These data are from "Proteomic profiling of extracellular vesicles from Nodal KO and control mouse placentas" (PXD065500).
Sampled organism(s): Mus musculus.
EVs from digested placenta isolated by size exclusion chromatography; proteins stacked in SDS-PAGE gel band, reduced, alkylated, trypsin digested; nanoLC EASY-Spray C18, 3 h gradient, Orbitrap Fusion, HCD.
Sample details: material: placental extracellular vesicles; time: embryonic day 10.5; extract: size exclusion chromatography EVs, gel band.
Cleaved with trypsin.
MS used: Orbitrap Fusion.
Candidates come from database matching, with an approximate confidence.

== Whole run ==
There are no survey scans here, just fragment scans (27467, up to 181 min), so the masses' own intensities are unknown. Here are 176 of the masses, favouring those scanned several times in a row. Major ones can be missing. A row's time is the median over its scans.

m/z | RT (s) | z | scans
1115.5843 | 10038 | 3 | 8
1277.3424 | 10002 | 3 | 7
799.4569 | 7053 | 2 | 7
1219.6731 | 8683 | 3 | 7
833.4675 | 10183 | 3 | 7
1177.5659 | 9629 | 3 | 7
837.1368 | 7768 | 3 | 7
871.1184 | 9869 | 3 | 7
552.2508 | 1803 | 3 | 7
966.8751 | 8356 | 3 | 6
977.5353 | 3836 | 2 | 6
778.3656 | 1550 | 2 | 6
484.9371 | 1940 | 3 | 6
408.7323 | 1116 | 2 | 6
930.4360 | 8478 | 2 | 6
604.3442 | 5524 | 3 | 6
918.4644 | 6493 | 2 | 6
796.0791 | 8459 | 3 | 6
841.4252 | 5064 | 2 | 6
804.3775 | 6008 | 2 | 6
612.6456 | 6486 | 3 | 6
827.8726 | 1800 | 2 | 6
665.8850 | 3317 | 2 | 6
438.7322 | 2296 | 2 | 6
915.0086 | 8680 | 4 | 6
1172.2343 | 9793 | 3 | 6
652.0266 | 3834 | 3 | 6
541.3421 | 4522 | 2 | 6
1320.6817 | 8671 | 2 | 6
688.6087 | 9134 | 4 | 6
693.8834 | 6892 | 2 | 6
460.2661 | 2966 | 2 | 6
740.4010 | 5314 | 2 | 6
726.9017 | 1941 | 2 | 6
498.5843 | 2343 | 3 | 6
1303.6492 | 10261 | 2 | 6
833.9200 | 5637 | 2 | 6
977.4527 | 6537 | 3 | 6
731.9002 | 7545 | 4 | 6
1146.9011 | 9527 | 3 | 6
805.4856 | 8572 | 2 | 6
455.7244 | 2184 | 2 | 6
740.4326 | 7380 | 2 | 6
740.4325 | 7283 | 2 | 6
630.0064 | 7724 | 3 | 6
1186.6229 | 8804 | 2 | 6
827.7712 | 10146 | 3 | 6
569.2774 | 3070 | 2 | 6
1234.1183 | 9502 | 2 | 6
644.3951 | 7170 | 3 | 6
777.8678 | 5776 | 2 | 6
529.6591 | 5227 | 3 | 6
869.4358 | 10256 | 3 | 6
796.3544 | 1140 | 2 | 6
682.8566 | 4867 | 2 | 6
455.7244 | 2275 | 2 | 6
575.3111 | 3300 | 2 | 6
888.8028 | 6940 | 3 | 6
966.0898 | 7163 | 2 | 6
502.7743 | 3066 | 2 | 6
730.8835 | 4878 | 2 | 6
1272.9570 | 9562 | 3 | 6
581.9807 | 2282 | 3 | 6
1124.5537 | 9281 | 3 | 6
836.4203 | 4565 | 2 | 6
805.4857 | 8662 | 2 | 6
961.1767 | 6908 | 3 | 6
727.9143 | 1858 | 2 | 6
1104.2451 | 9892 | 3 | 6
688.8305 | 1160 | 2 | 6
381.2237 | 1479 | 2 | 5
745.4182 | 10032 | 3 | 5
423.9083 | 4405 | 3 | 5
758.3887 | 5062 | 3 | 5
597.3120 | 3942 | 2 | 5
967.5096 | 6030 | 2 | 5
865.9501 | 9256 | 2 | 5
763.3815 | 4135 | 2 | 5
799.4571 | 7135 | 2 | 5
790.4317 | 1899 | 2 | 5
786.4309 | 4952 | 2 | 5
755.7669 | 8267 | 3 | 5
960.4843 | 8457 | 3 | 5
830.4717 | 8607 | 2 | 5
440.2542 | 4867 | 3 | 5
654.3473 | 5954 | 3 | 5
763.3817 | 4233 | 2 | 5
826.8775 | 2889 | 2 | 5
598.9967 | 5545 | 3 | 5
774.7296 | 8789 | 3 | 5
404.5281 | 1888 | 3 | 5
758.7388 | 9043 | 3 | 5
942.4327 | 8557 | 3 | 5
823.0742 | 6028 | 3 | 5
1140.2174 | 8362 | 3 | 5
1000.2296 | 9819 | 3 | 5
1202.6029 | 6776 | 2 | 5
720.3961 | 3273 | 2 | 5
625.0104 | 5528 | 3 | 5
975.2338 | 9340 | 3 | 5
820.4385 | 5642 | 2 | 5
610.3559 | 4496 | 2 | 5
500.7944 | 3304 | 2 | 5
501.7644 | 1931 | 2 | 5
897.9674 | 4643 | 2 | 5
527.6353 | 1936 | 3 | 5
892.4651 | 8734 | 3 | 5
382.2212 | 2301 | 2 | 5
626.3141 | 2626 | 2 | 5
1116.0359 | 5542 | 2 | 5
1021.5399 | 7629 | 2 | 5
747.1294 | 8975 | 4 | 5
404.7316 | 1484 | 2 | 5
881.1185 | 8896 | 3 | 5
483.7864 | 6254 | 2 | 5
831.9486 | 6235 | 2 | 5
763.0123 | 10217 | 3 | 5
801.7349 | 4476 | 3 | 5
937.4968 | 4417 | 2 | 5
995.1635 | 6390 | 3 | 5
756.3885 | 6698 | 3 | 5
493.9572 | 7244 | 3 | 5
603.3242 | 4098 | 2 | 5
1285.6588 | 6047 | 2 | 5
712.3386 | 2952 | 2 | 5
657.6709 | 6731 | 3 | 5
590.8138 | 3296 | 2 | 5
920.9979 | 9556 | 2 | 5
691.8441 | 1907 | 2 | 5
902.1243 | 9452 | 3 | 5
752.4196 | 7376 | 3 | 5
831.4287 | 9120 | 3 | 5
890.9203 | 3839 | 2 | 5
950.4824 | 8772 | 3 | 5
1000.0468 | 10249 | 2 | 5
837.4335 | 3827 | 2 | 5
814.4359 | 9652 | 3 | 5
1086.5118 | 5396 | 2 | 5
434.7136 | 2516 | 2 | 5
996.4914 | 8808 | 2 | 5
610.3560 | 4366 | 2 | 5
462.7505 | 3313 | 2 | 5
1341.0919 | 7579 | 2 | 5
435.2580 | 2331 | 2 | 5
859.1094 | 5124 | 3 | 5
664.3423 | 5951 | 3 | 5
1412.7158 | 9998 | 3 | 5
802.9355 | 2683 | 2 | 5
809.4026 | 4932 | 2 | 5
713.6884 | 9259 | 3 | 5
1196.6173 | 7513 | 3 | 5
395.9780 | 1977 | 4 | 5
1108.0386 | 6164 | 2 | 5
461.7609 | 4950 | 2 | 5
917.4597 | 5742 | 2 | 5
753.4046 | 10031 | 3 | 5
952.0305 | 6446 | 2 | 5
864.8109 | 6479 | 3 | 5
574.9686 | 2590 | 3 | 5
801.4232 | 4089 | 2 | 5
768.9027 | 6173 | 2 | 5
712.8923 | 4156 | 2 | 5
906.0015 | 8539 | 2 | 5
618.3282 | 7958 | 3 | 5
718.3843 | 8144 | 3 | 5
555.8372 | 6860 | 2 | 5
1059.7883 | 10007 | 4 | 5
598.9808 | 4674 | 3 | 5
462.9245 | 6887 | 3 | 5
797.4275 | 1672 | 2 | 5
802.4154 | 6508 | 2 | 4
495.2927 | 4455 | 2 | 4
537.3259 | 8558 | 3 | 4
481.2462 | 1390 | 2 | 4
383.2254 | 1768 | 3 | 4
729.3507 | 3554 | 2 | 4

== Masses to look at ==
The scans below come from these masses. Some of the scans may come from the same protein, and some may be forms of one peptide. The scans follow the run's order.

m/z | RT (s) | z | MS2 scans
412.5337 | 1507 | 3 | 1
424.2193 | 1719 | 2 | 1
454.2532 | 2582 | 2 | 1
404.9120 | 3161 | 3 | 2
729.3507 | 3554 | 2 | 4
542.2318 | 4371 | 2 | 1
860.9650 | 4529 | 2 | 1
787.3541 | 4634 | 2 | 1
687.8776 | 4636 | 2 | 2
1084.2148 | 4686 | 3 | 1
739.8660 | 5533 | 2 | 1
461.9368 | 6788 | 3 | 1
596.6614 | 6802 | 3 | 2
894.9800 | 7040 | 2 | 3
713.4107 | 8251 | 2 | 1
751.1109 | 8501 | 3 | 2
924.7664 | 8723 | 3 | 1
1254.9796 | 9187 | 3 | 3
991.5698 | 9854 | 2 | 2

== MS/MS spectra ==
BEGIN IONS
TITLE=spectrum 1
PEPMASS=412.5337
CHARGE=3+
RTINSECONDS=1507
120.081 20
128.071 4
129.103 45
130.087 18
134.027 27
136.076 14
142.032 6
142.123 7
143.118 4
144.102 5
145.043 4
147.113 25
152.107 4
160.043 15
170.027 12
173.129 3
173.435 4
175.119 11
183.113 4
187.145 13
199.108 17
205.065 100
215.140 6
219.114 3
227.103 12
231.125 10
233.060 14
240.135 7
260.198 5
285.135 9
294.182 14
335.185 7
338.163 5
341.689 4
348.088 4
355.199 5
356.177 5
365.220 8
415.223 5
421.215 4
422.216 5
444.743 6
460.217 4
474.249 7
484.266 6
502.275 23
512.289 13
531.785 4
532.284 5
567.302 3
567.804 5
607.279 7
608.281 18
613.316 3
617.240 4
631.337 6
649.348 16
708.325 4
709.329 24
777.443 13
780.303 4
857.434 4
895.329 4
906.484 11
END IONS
Labelled peaks: 205.065 = a2, 129.103 = y1-H2O, 147.113 = y1, 502.275 = y8^2, 120.081 = immonium F, 130.087 = y1-NH3, 199.108 = int PE-CO, 649.348 = y5, 294.182 = y2, 233.060 = b2, 777.443 = y6, 512.289 = y4, 227.103 = int PE, 906.484 = y7, 285.135 = int HF, 365.220 = y3, 335.185 = y8^3, 484.266 = int KHFA, 444.743 = y7-H2O^2, 355.199 = int PEK, 356.177 = int HFA, 183.113 = y3^2, 219.114 = int FA
Shortlist: {"AC[+58.0055]PEKHFAFK": "90%"}

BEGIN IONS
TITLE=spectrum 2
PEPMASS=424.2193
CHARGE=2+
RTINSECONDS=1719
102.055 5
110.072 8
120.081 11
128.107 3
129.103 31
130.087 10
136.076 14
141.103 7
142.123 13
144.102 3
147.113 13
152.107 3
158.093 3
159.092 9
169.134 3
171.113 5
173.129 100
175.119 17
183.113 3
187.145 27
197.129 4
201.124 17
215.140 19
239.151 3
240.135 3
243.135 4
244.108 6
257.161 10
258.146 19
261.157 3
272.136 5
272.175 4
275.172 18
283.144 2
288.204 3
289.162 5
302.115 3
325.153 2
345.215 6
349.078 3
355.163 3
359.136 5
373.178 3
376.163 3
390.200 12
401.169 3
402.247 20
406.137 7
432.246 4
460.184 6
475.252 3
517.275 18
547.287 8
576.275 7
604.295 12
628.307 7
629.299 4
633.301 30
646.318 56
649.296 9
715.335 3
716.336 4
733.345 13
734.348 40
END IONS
Labelled peaks: 734.348 = y6, 129.103 = y1-H2O, 633.301 = y5, 187.145 = a2, 215.140 = b2, 258.146 = y2-NH3, 275.172 = y2, 147.113 = y1, 390.200 = y3, 257.161 = y2-H2O, 130.087 = y1-NH3, 159.092 = immonium W, 576.275 = y4, 460.184 = int TGWD, 359.136 = int GWD, 716.336 = y6-H2O, 197.129 = b2-H2O
Shortlist: {"ITGWDQK": "99%"}

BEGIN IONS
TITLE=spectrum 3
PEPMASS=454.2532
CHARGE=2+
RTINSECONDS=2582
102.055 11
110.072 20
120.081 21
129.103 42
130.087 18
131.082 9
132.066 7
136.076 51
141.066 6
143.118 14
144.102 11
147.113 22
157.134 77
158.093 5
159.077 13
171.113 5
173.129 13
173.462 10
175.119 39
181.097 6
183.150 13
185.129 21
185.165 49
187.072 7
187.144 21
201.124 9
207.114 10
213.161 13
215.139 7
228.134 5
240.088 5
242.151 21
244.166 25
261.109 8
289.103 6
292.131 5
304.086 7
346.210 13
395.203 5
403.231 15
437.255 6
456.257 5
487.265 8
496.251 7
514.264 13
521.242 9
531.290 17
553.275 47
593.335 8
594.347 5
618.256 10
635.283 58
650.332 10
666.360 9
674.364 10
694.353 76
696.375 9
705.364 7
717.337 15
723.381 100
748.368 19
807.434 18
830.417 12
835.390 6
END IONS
Labelled peaks: 723.381 = y7, 157.134 = a2, 136.076 = immonium Y, 553.275 = y5, 175.119 = y1, 185.129 = b2, 242.151 = b3, 666.360 = y6, 496.251 = y4, 705.364 = y7-H2O, 158.093 = y1-NH3, 228.134 = int GLG, 395.203 = y3
Shortlist: {"AIGLGTYGR": "99%"}

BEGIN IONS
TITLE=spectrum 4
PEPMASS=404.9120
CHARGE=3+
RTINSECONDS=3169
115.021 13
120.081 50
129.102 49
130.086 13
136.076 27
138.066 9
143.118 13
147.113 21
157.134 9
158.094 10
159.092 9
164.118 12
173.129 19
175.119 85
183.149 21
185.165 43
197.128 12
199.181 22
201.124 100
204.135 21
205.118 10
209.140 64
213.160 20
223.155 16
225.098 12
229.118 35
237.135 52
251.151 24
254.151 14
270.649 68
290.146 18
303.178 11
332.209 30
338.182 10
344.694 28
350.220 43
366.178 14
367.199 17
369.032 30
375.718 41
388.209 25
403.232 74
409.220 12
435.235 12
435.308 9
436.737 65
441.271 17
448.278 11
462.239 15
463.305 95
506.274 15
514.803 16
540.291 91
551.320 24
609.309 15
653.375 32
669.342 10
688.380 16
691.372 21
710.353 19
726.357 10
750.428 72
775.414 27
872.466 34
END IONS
Labelled peaks: 201.124 = int LD-CO, 463.305 = b4, 540.291 = y4, 175.119 = y1, 403.232 = y3, 750.428 = y6, 270.649 = y4^2, 209.140 = a2, 237.135 = b2, 185.165 = int VL-CO, 350.220 = b3, 375.718 = y6^2, 229.118 = int LD, 653.375 = y5, 332.209 = b3-H2O, 251.151 = int LH, 213.160 = int VL, 290.146 = y2, 223.155 = int LH-CO, 366.178 = int HLD, 158.094 = y1-NH3, 435.308 = a4
Shortlist: {"HVLLPLHLDR": "99%"}

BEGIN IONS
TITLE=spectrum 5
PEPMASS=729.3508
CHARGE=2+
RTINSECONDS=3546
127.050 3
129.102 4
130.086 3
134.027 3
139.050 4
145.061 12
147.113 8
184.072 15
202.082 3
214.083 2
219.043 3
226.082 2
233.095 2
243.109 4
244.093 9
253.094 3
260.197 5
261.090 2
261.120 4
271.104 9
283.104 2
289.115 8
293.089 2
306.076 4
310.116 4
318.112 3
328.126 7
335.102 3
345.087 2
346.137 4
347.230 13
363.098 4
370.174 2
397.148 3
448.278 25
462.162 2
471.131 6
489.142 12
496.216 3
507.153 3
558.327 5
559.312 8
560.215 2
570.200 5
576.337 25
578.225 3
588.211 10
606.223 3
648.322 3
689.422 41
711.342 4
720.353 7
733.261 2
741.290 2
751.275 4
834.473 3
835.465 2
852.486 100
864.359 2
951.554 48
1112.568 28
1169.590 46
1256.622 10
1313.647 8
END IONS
Labelled peaks: 852.486 = y7, 951.554 = y8, 1169.590 = y10, 689.422 = y6, 1112.568 = y9, 448.278 = y4, 576.337 = y5, 184.072 = b3-H2O, 347.230 = y3, 145.061 = b2, 489.142 = b6-H2O, 588.211 = b7-H2O, 1256.622 = y11, 271.104 = b4-H2O, 147.113 = y1, 289.115 = b4, 559.312 = y5-NH3, 1313.647 = y12, 720.353 = prec-H2O^2, 328.126 = b5-H2O, 260.197 = y2, 558.327 = y5-H2O, 751.275 = b8-H2O, 306.076 = int SGC[+58.0055], 129.102 = y1-H2O, 346.137 = b5, 363.098 = int GSGC[+58.0055], 261.120 = a4, 578.225 = a7, 834.473 = y7-H2O, 202.082 = b3, 648.322 = y12-H2O^2, 127.050 = b2-H2O, 507.153 = b6, 606.223 = b7, 130.086 = y1-NH3, 219.043 = int GC[+58.0055], 318.112 = int GC[+58.0055]V, 864.359 = b9-H2O, 233.095 = int C[+58.0055]V-CO, 835.465 = y7-NH3, 261.090 = int C[+58.0055]V
Shortlist: {"GSGSGC[+58.0055]VYLQTSLK": "90%"}

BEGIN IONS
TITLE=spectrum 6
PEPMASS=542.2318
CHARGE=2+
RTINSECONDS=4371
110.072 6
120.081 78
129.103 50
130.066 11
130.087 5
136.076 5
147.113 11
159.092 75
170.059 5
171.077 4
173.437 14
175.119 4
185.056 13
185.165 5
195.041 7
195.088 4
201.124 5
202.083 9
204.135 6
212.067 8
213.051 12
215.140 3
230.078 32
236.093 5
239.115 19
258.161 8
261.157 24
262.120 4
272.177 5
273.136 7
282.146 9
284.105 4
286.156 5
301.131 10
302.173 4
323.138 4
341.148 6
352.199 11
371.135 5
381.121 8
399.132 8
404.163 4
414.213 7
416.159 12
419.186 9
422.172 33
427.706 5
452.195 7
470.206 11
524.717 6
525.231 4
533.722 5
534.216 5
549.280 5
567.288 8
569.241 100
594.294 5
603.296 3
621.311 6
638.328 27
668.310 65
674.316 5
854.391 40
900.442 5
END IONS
Labelled peaks: 569.241 = y5, 120.081 = immonium F, 159.092 = immonium W, 668.310 = y6, 129.103 = y1-H2O, 854.391 = y7, 422.172 = y4, 230.078 = b2, 261.157 = y3, 213.051 = b2-NH3, 416.159 = b3, 147.113 = y1, 301.131 = int NW, 202.083 = a2, 419.186 = y7-NH3^2, 399.132 = b3-NH3, 258.161 = int WV-CO, 212.067 = b2-H2O, 273.136 = int NW-CO, 204.135 = y2, 130.087 = y1-NH3, 533.722 = prec-NH3^2, 534.216 = prec-NH3^2+i, 286.156 = int WV, 404.163 = y4-H2O
Shortlist: {"DNWVFC[+58.0055]GGK": "90%"}

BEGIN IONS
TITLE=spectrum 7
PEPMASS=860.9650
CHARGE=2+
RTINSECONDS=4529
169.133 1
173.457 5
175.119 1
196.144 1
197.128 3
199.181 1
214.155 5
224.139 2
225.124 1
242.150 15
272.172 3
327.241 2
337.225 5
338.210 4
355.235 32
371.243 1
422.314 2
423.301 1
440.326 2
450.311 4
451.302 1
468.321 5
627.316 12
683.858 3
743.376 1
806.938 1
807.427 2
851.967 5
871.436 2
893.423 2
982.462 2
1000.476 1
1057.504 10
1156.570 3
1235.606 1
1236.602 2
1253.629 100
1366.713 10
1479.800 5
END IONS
Labelled peaks: 1253.629 = y11, 355.235 = b3, 242.150 = b2, 627.316 = y11^2, 1366.713 = y12, 1057.504 = y9, 337.225 = b3-H2O, 851.967 = prec-H2O^2, 1479.800 = y13, 214.155 = a2, 468.321 = b4, 338.210 = b3-NH3, 450.311 = b4-H2O, 272.172 = y2, 1156.570 = y10, 683.858 = y12^2, 197.128 = int PV, 327.241 = a3, 440.326 = a4, 871.436 = y7, 982.462 = y8-H2O, 224.139 = b2-H2O, 1236.602 = y11-NH3, 169.133 = int PV-CO, 423.301 = int LIPV, 1000.476 = y8, 371.243 = y3, 1235.606 = y11-H2O, 743.376 = y6, 175.119 = y1, 225.124 = b2-NH3, 451.302 = b4-NH3
Shortlist: {"QLLIPVGEQNEEVPR": "99%"}

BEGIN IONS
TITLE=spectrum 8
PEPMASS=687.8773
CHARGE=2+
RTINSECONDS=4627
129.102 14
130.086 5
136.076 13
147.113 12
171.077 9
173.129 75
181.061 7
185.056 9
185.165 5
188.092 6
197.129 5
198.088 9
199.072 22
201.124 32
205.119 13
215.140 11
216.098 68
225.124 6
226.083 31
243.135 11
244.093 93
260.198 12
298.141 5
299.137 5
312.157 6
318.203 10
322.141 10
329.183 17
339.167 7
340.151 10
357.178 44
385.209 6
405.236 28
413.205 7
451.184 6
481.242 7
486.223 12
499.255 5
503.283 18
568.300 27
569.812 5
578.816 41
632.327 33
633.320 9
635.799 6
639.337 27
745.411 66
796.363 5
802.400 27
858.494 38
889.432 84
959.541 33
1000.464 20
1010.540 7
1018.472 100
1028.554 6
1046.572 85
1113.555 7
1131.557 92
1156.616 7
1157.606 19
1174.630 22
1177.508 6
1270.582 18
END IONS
Labelled peaks: 1046.572 = y9, 173.129 = a2, 745.411 = y6, 357.178 = int LEN, 578.816 = y10-H2O^2, 858.494 = y7, 959.541 = y8, 632.327 = y5, 201.124 = b2, 1174.630 = y10, 1157.606 = y10-NH3, 503.283 = y4, 329.183 = b3, 129.102 = y1-H2O, 147.113 = y1, 260.198 = y2, 486.223 = int LENE, 633.320 = y5+i, 1156.616 = y10-H2O, 339.167 = int LEN-H2O, 312.157 = b3-NH3, 130.086 = y1-NH3, 499.255 = b5-H2O
Shortlist: {"SLQSTILENELK": "99%"}

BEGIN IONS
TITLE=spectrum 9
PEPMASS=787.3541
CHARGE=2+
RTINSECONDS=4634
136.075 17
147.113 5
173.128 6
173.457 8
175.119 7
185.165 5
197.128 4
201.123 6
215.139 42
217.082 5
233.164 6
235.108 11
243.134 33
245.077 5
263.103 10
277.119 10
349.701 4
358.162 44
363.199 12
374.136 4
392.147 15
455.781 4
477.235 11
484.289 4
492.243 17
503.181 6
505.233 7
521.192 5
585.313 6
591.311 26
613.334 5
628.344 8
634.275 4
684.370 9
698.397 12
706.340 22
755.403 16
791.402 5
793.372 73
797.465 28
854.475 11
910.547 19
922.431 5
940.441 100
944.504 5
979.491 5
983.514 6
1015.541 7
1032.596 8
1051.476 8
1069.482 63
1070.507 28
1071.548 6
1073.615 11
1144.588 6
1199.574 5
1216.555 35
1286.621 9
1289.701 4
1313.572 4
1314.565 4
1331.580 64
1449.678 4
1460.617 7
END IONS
Labelled peaks: 940.441 = y8, 793.372 = y7, 1331.580 = y11, 1069.482 = y9, 358.162 = b3, 215.139 = a2, 1216.555 = y10, 243.134 = b2, 591.311 = y5, 706.340 = y6, 492.243 = y4, 392.147 = int EDF, 363.199 = y3, 235.108 = int FS, 477.235 = a4, 263.103 = int DF, 277.119 = int FE, 1051.476 = y9-H2O, 175.119 = y1, 505.233 = b4, 1460.617 = y12, 922.431 = y8-H2O, 521.192 = int EDFE, 217.082 = int ED-CO, 245.077 = int ED, 1314.565 = y11-H2O+i, 634.275 = b5, 374.136 = int EDF-H2O, 1313.572 = y11-H2O
Shortlist: {"LEDFEFSDVETSR": "99%"}

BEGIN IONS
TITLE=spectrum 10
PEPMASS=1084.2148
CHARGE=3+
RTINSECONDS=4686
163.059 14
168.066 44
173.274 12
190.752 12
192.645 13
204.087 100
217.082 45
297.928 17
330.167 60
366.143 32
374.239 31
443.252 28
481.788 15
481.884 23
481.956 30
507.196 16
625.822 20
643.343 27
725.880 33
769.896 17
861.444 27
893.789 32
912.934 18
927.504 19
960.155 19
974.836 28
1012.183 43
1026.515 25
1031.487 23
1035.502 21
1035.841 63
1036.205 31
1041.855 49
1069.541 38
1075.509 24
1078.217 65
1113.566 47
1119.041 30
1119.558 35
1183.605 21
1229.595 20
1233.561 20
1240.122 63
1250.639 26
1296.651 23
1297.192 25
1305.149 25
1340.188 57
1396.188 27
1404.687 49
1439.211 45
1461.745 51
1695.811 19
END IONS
Labelled peaks: 1078.217 = prec-H2O^3, 1240.122 = y21^2, 330.167 = b3, 1340.188 = y23^2, 1404.687 = y24^2, 1113.566 = y9, 217.082 = b2, 1439.211 = b25^2, 1012.183 = y26^3, 1069.541 = b19^2, 1119.558 = y19^2+i, 725.880 = y12^2, 374.239 = y3, 1119.041 = y19^2, 443.252 = b4, 1396.188 = y24-NH3^2, 643.343 = y6, 1250.639 = y10, 1296.651 = y22^2, 1183.605 = b11-NH3, 625.822 = y10^2, 927.504 = y8, 769.896 = b14-H2O^2
Shortlist: {"SELLESLNKDAVKEEDSLHWQRPGDVQK": "90%"}

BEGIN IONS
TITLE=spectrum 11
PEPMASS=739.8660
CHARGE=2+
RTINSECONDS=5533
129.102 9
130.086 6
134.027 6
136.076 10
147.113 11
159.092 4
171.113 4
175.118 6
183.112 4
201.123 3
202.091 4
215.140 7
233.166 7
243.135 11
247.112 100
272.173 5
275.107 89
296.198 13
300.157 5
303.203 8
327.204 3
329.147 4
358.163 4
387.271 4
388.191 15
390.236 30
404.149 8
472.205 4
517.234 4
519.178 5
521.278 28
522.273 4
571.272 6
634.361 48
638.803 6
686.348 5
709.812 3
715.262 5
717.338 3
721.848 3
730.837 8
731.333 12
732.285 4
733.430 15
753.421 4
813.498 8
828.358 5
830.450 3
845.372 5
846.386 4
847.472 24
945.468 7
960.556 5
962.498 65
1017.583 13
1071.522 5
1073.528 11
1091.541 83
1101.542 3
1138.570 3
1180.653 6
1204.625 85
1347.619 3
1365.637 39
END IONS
Labelled peaks: 247.112 = a2, 275.107 = b2, 1204.625 = y11, 1091.541 = y10, 962.498 = y9, 634.361 = y6, 1365.637 = y12, 390.236 = y4, 521.278 = y5, 847.472 = y8, 388.191 = b3, 733.430 = y7, 1073.528 = y10-H2O, 243.135 = int LE, 147.113 = y1, 129.102 = y1-H2O, 303.203 = y3, 404.149 = int C[+58.0055]LE, 215.140 = int LE-CO, 945.468 = y9-NH3, 130.086 = y1-NH3, 845.372 = b7, 519.178 = int C[+58.0055]LED, 522.273 = y5+i, 329.147 = int DNV, 472.205 = int LEDN, 846.386 = b7+i, 358.163 = int LED, 517.234 = b4, 327.204 = int NVL, 830.450 = y8-NH3
Shortlist: {"IC[+58.0055]LEDNVLMSGVK": "90%"}
Likely also present: LGEYGFQNAILVR (2+, m/z 740.40): 171.113 = b2, 175.118 = y1, 300.157 = b3, 387.271 = y3, 813.498 = y7, 960.556 = y8, 1017.583 = y9, 1180.653 = y10

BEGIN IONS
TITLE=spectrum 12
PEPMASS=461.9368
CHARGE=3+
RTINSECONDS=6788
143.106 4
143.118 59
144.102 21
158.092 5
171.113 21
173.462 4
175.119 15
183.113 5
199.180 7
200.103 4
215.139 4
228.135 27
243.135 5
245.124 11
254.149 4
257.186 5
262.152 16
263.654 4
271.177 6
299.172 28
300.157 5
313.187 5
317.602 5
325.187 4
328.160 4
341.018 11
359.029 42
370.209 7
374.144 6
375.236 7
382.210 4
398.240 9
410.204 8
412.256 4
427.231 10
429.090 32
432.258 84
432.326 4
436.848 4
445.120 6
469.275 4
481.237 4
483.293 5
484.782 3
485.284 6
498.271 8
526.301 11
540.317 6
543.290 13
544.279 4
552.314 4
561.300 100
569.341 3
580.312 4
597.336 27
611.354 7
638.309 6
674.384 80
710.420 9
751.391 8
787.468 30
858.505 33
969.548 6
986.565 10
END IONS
Labelled peaks: 561.300 = y5, 432.258 = y4, 674.384 = y6, 143.118 = a2, 858.505 = y8, 787.468 = y7, 299.172 = b4, 228.135 = b3, 597.336 = b7, 171.113 = b2, 262.152 = y2, 175.119 = y1, 543.290 = y5-H2O, 526.301 = b6, 245.124 = y2-NH3, 986.565 = y9, 710.420 = b8, 398.240 = b5, 370.209 = int AVQA, 375.236 = y3, 271.177 = a4, 300.157 = int IEG, 243.135 = int IE, 313.187 = int QAL, 158.092 = y1-NH3, 412.256 = int VQAL, 544.279 = y5-NH3, 200.103 = int QA, 215.139 = int IE-CO, 580.312 = b7-NH3, 484.782 = y9-H2O^2, 569.341 = a7
Shortlist: {"AVGAVQALIEGLSR": "99%"}

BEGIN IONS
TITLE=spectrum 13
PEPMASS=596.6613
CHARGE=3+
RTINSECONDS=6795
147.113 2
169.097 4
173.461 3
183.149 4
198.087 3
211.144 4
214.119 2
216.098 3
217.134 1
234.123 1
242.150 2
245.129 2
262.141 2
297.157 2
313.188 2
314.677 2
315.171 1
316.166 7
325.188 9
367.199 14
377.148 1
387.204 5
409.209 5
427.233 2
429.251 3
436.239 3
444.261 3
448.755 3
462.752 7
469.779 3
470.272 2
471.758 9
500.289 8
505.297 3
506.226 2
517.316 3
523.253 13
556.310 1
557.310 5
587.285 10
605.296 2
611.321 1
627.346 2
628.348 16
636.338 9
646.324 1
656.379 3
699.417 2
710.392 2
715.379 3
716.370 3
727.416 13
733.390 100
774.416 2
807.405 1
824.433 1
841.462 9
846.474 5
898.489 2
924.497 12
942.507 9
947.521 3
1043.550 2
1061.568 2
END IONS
Labelled peaks: 733.390 = y6, 628.348 = b6, 367.199 = y6^2, 727.416 = b7, 523.253 = y4, 924.497 = b9-H2O, 587.285 = int PLNFD, 325.188 = int PLN, 942.507 = b9, 841.462 = b8, 636.338 = y5, 500.289 = b5, 316.166 = b3, 557.310 = int PFALQ, 387.204 = b4, 409.209 = y3, 846.474 = y7, 183.149 = int LP-CO, 169.097 = b2, 211.144 = int LP, 947.521 = y8, 716.370 = y6-NH3, 656.379 = int PFALQV, 715.379 = y6-H2O, 198.087 = int NT-H2O, 429.251 = int PFAL, 216.098 = int NT, 262.141 = y2, 1061.568 = y9, 506.226 = y4-NH3, 214.119 = int VN, 1043.550 = y9-H2O, 245.129 = int PF, 313.188 = int ALQ, 242.150 = int LQ, 147.113 = y1, 710.392 = b7-NH3, 699.417 = a7, 297.157 = int VNT-H2O, 377.148 = int NFD, 217.134 = int PF-CO, 611.321 = b6-NH3, 824.433 = b8-NH3, 315.171 = int VNT
Shortlist: {"APFALQVNTLPLNFDK": "99%"}

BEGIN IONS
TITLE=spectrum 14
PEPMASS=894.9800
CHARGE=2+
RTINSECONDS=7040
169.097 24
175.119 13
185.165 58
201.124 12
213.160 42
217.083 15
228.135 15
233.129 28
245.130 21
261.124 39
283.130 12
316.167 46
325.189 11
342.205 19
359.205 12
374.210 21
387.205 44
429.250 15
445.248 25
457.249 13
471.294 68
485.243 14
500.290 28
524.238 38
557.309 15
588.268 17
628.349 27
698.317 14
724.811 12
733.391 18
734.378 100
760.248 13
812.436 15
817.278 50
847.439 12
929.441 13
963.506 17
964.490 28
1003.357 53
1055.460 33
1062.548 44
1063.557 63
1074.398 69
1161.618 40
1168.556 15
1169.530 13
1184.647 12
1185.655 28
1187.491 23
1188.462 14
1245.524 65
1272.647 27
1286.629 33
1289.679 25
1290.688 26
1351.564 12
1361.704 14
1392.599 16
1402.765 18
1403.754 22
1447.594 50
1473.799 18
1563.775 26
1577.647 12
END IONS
Relative to scan 13, this peptide measures about 0.98 Da heavier. The peaks in common include scan 13's b2, b3, b4, b5 and b6. Moved by the same mass: scan 13's y4 to 524.238, y6 to 734.378, y9 to 1062.548.
Labelled peaks: 734.378 = y6, 316.167 = b3, 1062.548 = y9, 387.205 = b4, 1161.618 = y10, 524.238 = y4, 500.290 = b5, 1272.647 = y11-NH3, 628.349 = b6, 1290.688 = y11+i, 1289.679 = y11, 169.097 = b2, 1403.754 = y12+i, 1473.799 = y13, 1402.765 = y12, 588.268 = int PLN(deam)FD, 429.250 = int PFAL, 557.309 = int PFALQ, 359.205 = a4
Shortlist: {"APFALQVNTLPLN(deam)FDK": "90%"}

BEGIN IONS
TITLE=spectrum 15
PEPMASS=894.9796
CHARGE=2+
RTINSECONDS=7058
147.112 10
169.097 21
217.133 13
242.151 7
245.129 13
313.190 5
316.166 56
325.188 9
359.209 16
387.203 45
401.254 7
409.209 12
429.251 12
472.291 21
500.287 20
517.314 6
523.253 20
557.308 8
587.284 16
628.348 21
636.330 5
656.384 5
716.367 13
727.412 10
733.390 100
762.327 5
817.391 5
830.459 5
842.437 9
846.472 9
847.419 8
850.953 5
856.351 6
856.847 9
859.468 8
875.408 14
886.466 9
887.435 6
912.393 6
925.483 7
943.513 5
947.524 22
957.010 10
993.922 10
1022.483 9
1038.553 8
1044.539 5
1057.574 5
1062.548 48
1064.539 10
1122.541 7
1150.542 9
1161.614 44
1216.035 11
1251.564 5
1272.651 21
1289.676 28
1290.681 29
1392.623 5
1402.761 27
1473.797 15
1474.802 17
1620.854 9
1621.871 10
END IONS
The same precursor as scan 14 and at about the same time. A modification may sit on another residue here, which would move the fragments between the two sites. The peaks in common include that scan's b4, b5, b6, y9, y10, y11, y12 and y13.
Labelled peaks: 733.390 = y6, 316.166 = b3, 1062.548 = y9, 387.203 = b4, 1161.614 = y10, 1290.681 = y11+i, 1289.676 = y11, 1402.761 = y12, 947.524 = y8, 1272.651 = y11-NH3, 628.348 = b6, 472.291 = a5, 169.097 = b2, 500.287 = b5, 523.253 = y4, 1474.802 = y13+i, 359.209 = a4, 587.284 = int PLNFD, 1473.797 = y13, 716.367 = y6-NH3, 245.129 = int PF, 217.133 = int PF-CO, 409.209 = y3, 429.251 = int PFAL, 147.112 = y1, 727.412 = b7, 1621.871 = y14+i, 325.188 = int PLN, 1620.854 = y14, 886.466 = prec-NH3^2, 846.472 = y7, 842.437 = b8, 557.308 = int PFALQ, 859.468 = y15^2, 1038.553 = b10-H2O, 242.151 = int LQ, 925.483 = b9-H2O, 656.384 = int PFALQV, 636.330 = y5, 1044.539 = y9-H2O, 313.190 = int ALQ, 850.953 = y15-NH3^2
Shortlist: {"APFALQVN(deam)TLPLNFDK": "99%"}

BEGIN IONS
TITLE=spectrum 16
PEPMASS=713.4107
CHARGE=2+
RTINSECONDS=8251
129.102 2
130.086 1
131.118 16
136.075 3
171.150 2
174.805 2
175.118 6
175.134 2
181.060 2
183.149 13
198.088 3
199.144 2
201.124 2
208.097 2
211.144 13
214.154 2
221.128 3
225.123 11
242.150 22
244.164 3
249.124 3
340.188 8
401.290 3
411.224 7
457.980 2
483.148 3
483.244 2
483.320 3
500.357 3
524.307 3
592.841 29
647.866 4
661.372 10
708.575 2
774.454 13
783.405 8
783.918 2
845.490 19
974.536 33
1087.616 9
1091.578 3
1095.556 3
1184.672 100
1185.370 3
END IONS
Labelled peaks: 1184.672 = y10, 974.536 = y8, 592.841 = y10^2, 242.150 = b2, 845.490 = y7, 183.149 = int PL-CO, 774.454 = y6, 211.144 = int PL, 225.123 = b2-NH3, 661.372 = y5, 1087.616 = y9, 340.188 = int PLE, 411.224 = int PLEA, 175.118 = y1, 647.866 = y11-H2O^2, 500.357 = y4, 401.290 = y3, 524.307 = int PLEAL, 214.154 = a2
Shortlist: {"LQPLEALC[+58.0055]VILR": "90%"}

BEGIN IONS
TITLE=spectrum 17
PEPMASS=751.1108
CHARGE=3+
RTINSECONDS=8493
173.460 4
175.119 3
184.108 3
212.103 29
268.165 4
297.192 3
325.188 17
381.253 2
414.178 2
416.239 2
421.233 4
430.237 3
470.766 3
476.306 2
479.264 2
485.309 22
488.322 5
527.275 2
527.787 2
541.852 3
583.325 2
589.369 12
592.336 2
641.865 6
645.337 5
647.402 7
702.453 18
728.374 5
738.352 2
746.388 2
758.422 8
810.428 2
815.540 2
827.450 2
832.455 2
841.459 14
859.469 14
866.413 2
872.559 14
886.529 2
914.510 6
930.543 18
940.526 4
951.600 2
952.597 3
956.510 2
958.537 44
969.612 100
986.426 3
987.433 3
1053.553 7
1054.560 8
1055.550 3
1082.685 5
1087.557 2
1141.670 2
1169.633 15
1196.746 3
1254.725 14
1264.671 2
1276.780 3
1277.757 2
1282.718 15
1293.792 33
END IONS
Labelled peaks: 969.612 = y9, 958.537 = b8, 1293.792 = y12, 212.103 = int PN, 485.309 = y9^2, 930.543 = a8, 702.453 = y6, 325.188 = int PNL, 1169.633 = b10, 1282.718 = b11, 841.459 = b7-H2O, 872.559 = y8, 859.469 = b7, 1254.725 = a11, 589.369 = y5, 758.422 = b6, 647.402 = y12^2, 641.865 = b11^2, 645.337 = b5, 488.322 = y4, 268.165 = int LPG, 940.526 = b8-H2O, 421.233 = b7-H2O^2, 430.237 = b7^2, 184.108 = b3-H2O^2, 1196.746 = y11, 175.119 = y1, 470.766 = b8-H2O^2, 541.852 = y10^2, 381.253 = int LPGI, 476.306 = y9-H2O^2, 951.600 = y9-H2O, 815.540 = y7, 479.264 = int PNLPG
Shortlist: {"LRDPYITVPNLPGILTSLIR": "99%"}

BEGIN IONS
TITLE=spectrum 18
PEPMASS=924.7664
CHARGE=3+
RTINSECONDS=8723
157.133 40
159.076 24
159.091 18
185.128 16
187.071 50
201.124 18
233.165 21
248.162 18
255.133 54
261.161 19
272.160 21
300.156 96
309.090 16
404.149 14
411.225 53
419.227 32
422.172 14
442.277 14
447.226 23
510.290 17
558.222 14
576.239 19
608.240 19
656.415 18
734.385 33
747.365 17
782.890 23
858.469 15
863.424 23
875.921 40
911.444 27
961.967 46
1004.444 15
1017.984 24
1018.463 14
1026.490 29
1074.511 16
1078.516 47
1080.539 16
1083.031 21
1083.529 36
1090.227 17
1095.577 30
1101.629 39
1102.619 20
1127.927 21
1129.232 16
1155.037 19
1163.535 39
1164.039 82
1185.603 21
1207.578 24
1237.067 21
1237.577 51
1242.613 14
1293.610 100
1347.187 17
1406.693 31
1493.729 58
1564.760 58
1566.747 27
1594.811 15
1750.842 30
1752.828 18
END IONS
Labelled peaks: 1293.610 = y11, 300.156 = b3, 1164.039 = y20^2+i, 1564.760 = y14, 1493.729 = y13, 411.225 = y3, 1237.577 = y21^2+i, 187.071 = b2, 1078.516 = y9, 961.967 = y17^2, 157.133 = int AL-CO, 875.921 = y15^2, 1163.535 = y20^2, 1083.529 = y19^2+i, 734.385 = y6, 419.227 = a4, 1406.693 = y12, 1750.842 = y15, 1026.490 = y18^2, 911.444 = y16^2, 159.076 = a2, 1017.984 = y18-NH3^2, 782.890 = y14^2, 863.424 = y7, 447.226 = b4, 1083.031 = y19^2, 1237.067 = y21^2, 272.160 = a3, 233.165 = int LF-CO, 1155.037 = y20-NH3^2, 608.240 = b5, 261.161 = int LF, 159.091 = immonium W, 248.162 = y2, 201.124 = int SI, 510.290 = y4, 747.365 = y13^2, 185.128 = int AL, 1074.511 = y19-NH3^2, 309.090 = int FC[+58.0055], 1004.444 = b9-H2O, 422.172 = int LFC[+58.0055], 404.149 = int C[+58.0055]LE
Shortlist: {"N[+0.9840]ALFC[+58.0055]LETAWASISQSQESHVYTK": "90%"}

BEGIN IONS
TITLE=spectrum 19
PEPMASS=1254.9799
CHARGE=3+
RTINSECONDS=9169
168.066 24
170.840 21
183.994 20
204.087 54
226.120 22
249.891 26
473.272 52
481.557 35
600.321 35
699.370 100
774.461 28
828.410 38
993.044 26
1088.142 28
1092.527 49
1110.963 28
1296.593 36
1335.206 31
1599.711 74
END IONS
Labelled peaks: 699.370 = y6, 1599.711 = y14, 473.272 = y4, 1092.527 = y9, 828.410 = y7, 1296.593 = y11, 600.321 = b6, 774.461 = b15^2
Shortlist: {"APNAFVTKPLGPLQIFLENLSTDGFYTEPEPTQK": "60%", "other": "40%"}

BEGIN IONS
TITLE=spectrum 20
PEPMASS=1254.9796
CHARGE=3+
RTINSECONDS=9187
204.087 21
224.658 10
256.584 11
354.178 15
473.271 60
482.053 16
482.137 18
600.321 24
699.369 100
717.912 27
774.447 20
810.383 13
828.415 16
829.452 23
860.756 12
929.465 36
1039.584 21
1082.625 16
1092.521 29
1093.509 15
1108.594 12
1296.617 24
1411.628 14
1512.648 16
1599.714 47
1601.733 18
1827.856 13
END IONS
Labelled peaks: 699.369 = y6, 473.271 = y4, 1599.714 = y14, 929.465 = y8, 1092.521 = y9, 717.912 = b14^2, 600.321 = b6, 1296.617 = y11, 829.452 = b8, 1039.584 = b10, 774.447 = b15^2, 1082.625 = b20^2, 828.415 = y7, 1512.648 = y13, 1093.509 = y9+i, 354.178 = b4, 1411.628 = y12, 810.383 = y7-H2O
Shortlist: {"APNAFVTKPLGPLQIFLENLSTDGFYTEPEPTQK": "90%"}

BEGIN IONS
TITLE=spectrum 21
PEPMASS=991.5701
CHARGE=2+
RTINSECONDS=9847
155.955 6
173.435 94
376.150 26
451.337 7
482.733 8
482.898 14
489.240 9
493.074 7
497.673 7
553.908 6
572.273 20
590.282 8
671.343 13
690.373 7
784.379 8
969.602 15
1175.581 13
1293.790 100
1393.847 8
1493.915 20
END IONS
Against scan 17, the neutral mass is about 269.18 Da lighter. Recurring here: scan 17's y9 and y12. Moved by the same mass: that scan's b5 to 376.150 (b3 here), b6 to 489.240 (b4 here), b7 to 590.282 (b5 here).
Labelled peaks: 1293.790 = y12, 376.150 = b3, 572.273 = b5-H2O, 1493.915 = y14, 969.602 = y9, 671.343 = b6-H2O, 489.240 = b4, 590.282 = b5
Shortlist: {"DPYITVPNLPGILTSLIR": "90%"}

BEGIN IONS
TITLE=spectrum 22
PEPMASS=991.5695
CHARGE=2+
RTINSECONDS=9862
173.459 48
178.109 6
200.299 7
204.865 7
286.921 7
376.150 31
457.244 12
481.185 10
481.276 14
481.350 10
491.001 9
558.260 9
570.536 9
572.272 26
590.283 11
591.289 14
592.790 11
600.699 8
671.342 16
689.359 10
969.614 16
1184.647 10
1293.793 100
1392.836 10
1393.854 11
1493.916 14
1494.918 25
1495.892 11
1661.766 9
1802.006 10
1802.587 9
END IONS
The same precursor as scan 21 and at about the same time. Recurring here: that scan's b3, b5, y9, y12 and y14.
Labelled peaks: 1293.793 = y12, 376.150 = b3, 572.272 = b5-H2O, 671.342 = b6-H2O, 969.614 = y9, 1493.916 = y14, 590.283 = b5, 1393.854 = y13+i, 689.359 = b6, 1392.836 = y13
Shortlist: {"DPYITVPNLPGILTSLIR": "90%"}

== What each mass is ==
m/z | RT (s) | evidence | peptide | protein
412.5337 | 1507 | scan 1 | AC[+58.0055]PEKHFAFK | Fam3c
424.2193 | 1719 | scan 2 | ITGWDQK | Nrk
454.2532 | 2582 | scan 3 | AIGLGTYGR | Nrk
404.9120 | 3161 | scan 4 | HVLLPLHLDR | Nrk
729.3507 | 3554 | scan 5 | GSGSGC[+58.0055]VYLQTSLK | Pzp
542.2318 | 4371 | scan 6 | DNWVFC[+58.0055]GGK | Fam3c
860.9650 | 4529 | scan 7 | QLLIPVGEQNEEVPR | Nrk
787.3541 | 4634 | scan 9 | LEDFEFSDVETSR | Nrk
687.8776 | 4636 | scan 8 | SLQSTILENELK | Nrk
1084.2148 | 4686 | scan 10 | SELLESLNKDAVKEEDSLHWQRPGDVQK | Pzp
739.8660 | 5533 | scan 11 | IC[+58.0055]LEDNVLMSGVK | Fam3c
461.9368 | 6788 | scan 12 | AVGAVQALIEGLSR | Nrk
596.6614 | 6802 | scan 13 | APFALQVNTLPLNFDK | Pzp
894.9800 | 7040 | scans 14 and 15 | APFALQVN(deam)TLPLNFDK | Pzp
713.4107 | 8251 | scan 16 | LQPLEALC[+58.0055]VILR | Nrk
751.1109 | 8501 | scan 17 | LRDPYITVPNLPGILTSLIR | Slc50a1
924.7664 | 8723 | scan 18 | N[+0.9840]ALFC[+58.0055]LETAWASISQSQESHVYTK | Pzp
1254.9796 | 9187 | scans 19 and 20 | APNAFVTKPLGPLQIFLENLSTDGFYTEPEPTQK | Nrk
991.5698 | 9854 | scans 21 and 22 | DPYITVPNLPGILTSLIR | Slc50a1

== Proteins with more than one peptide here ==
- Scans 1, 6 and 11: 3 peptides of Protein FAM3C (Fam3c, Q91VU0). These scans cover residues 63-72, 85-97 and 180-188 of its 227 residues.
- Scans 2, 3, 4, 7, 8, 9, 12, 16 and 20: 9 peptides of Nik-related protein kinase (Nrk, Q9R0G8). These scans cover residues 30-38, 260-271, 588-612, 623-636, 641-674, 703-715, 1385-1391 and 1397-1408 of its 1455 residues. Scan 19 may belong here too.
- Scans 5, 10, 13, 14, 15 and 18: 4 peptides of Pregnancy zone protein (Pzp, Q61838). These scans cover residues 1136-1159, 1176-1203, 1334-1347 and 1358-1373 of its 1495 residues.
- Scans 17, 21 and 22: 2 peptides of Sugar transporter SWEET1 (Slc50a1, Q9CXK4). These scans cover residues 182-201 of its 221 residues.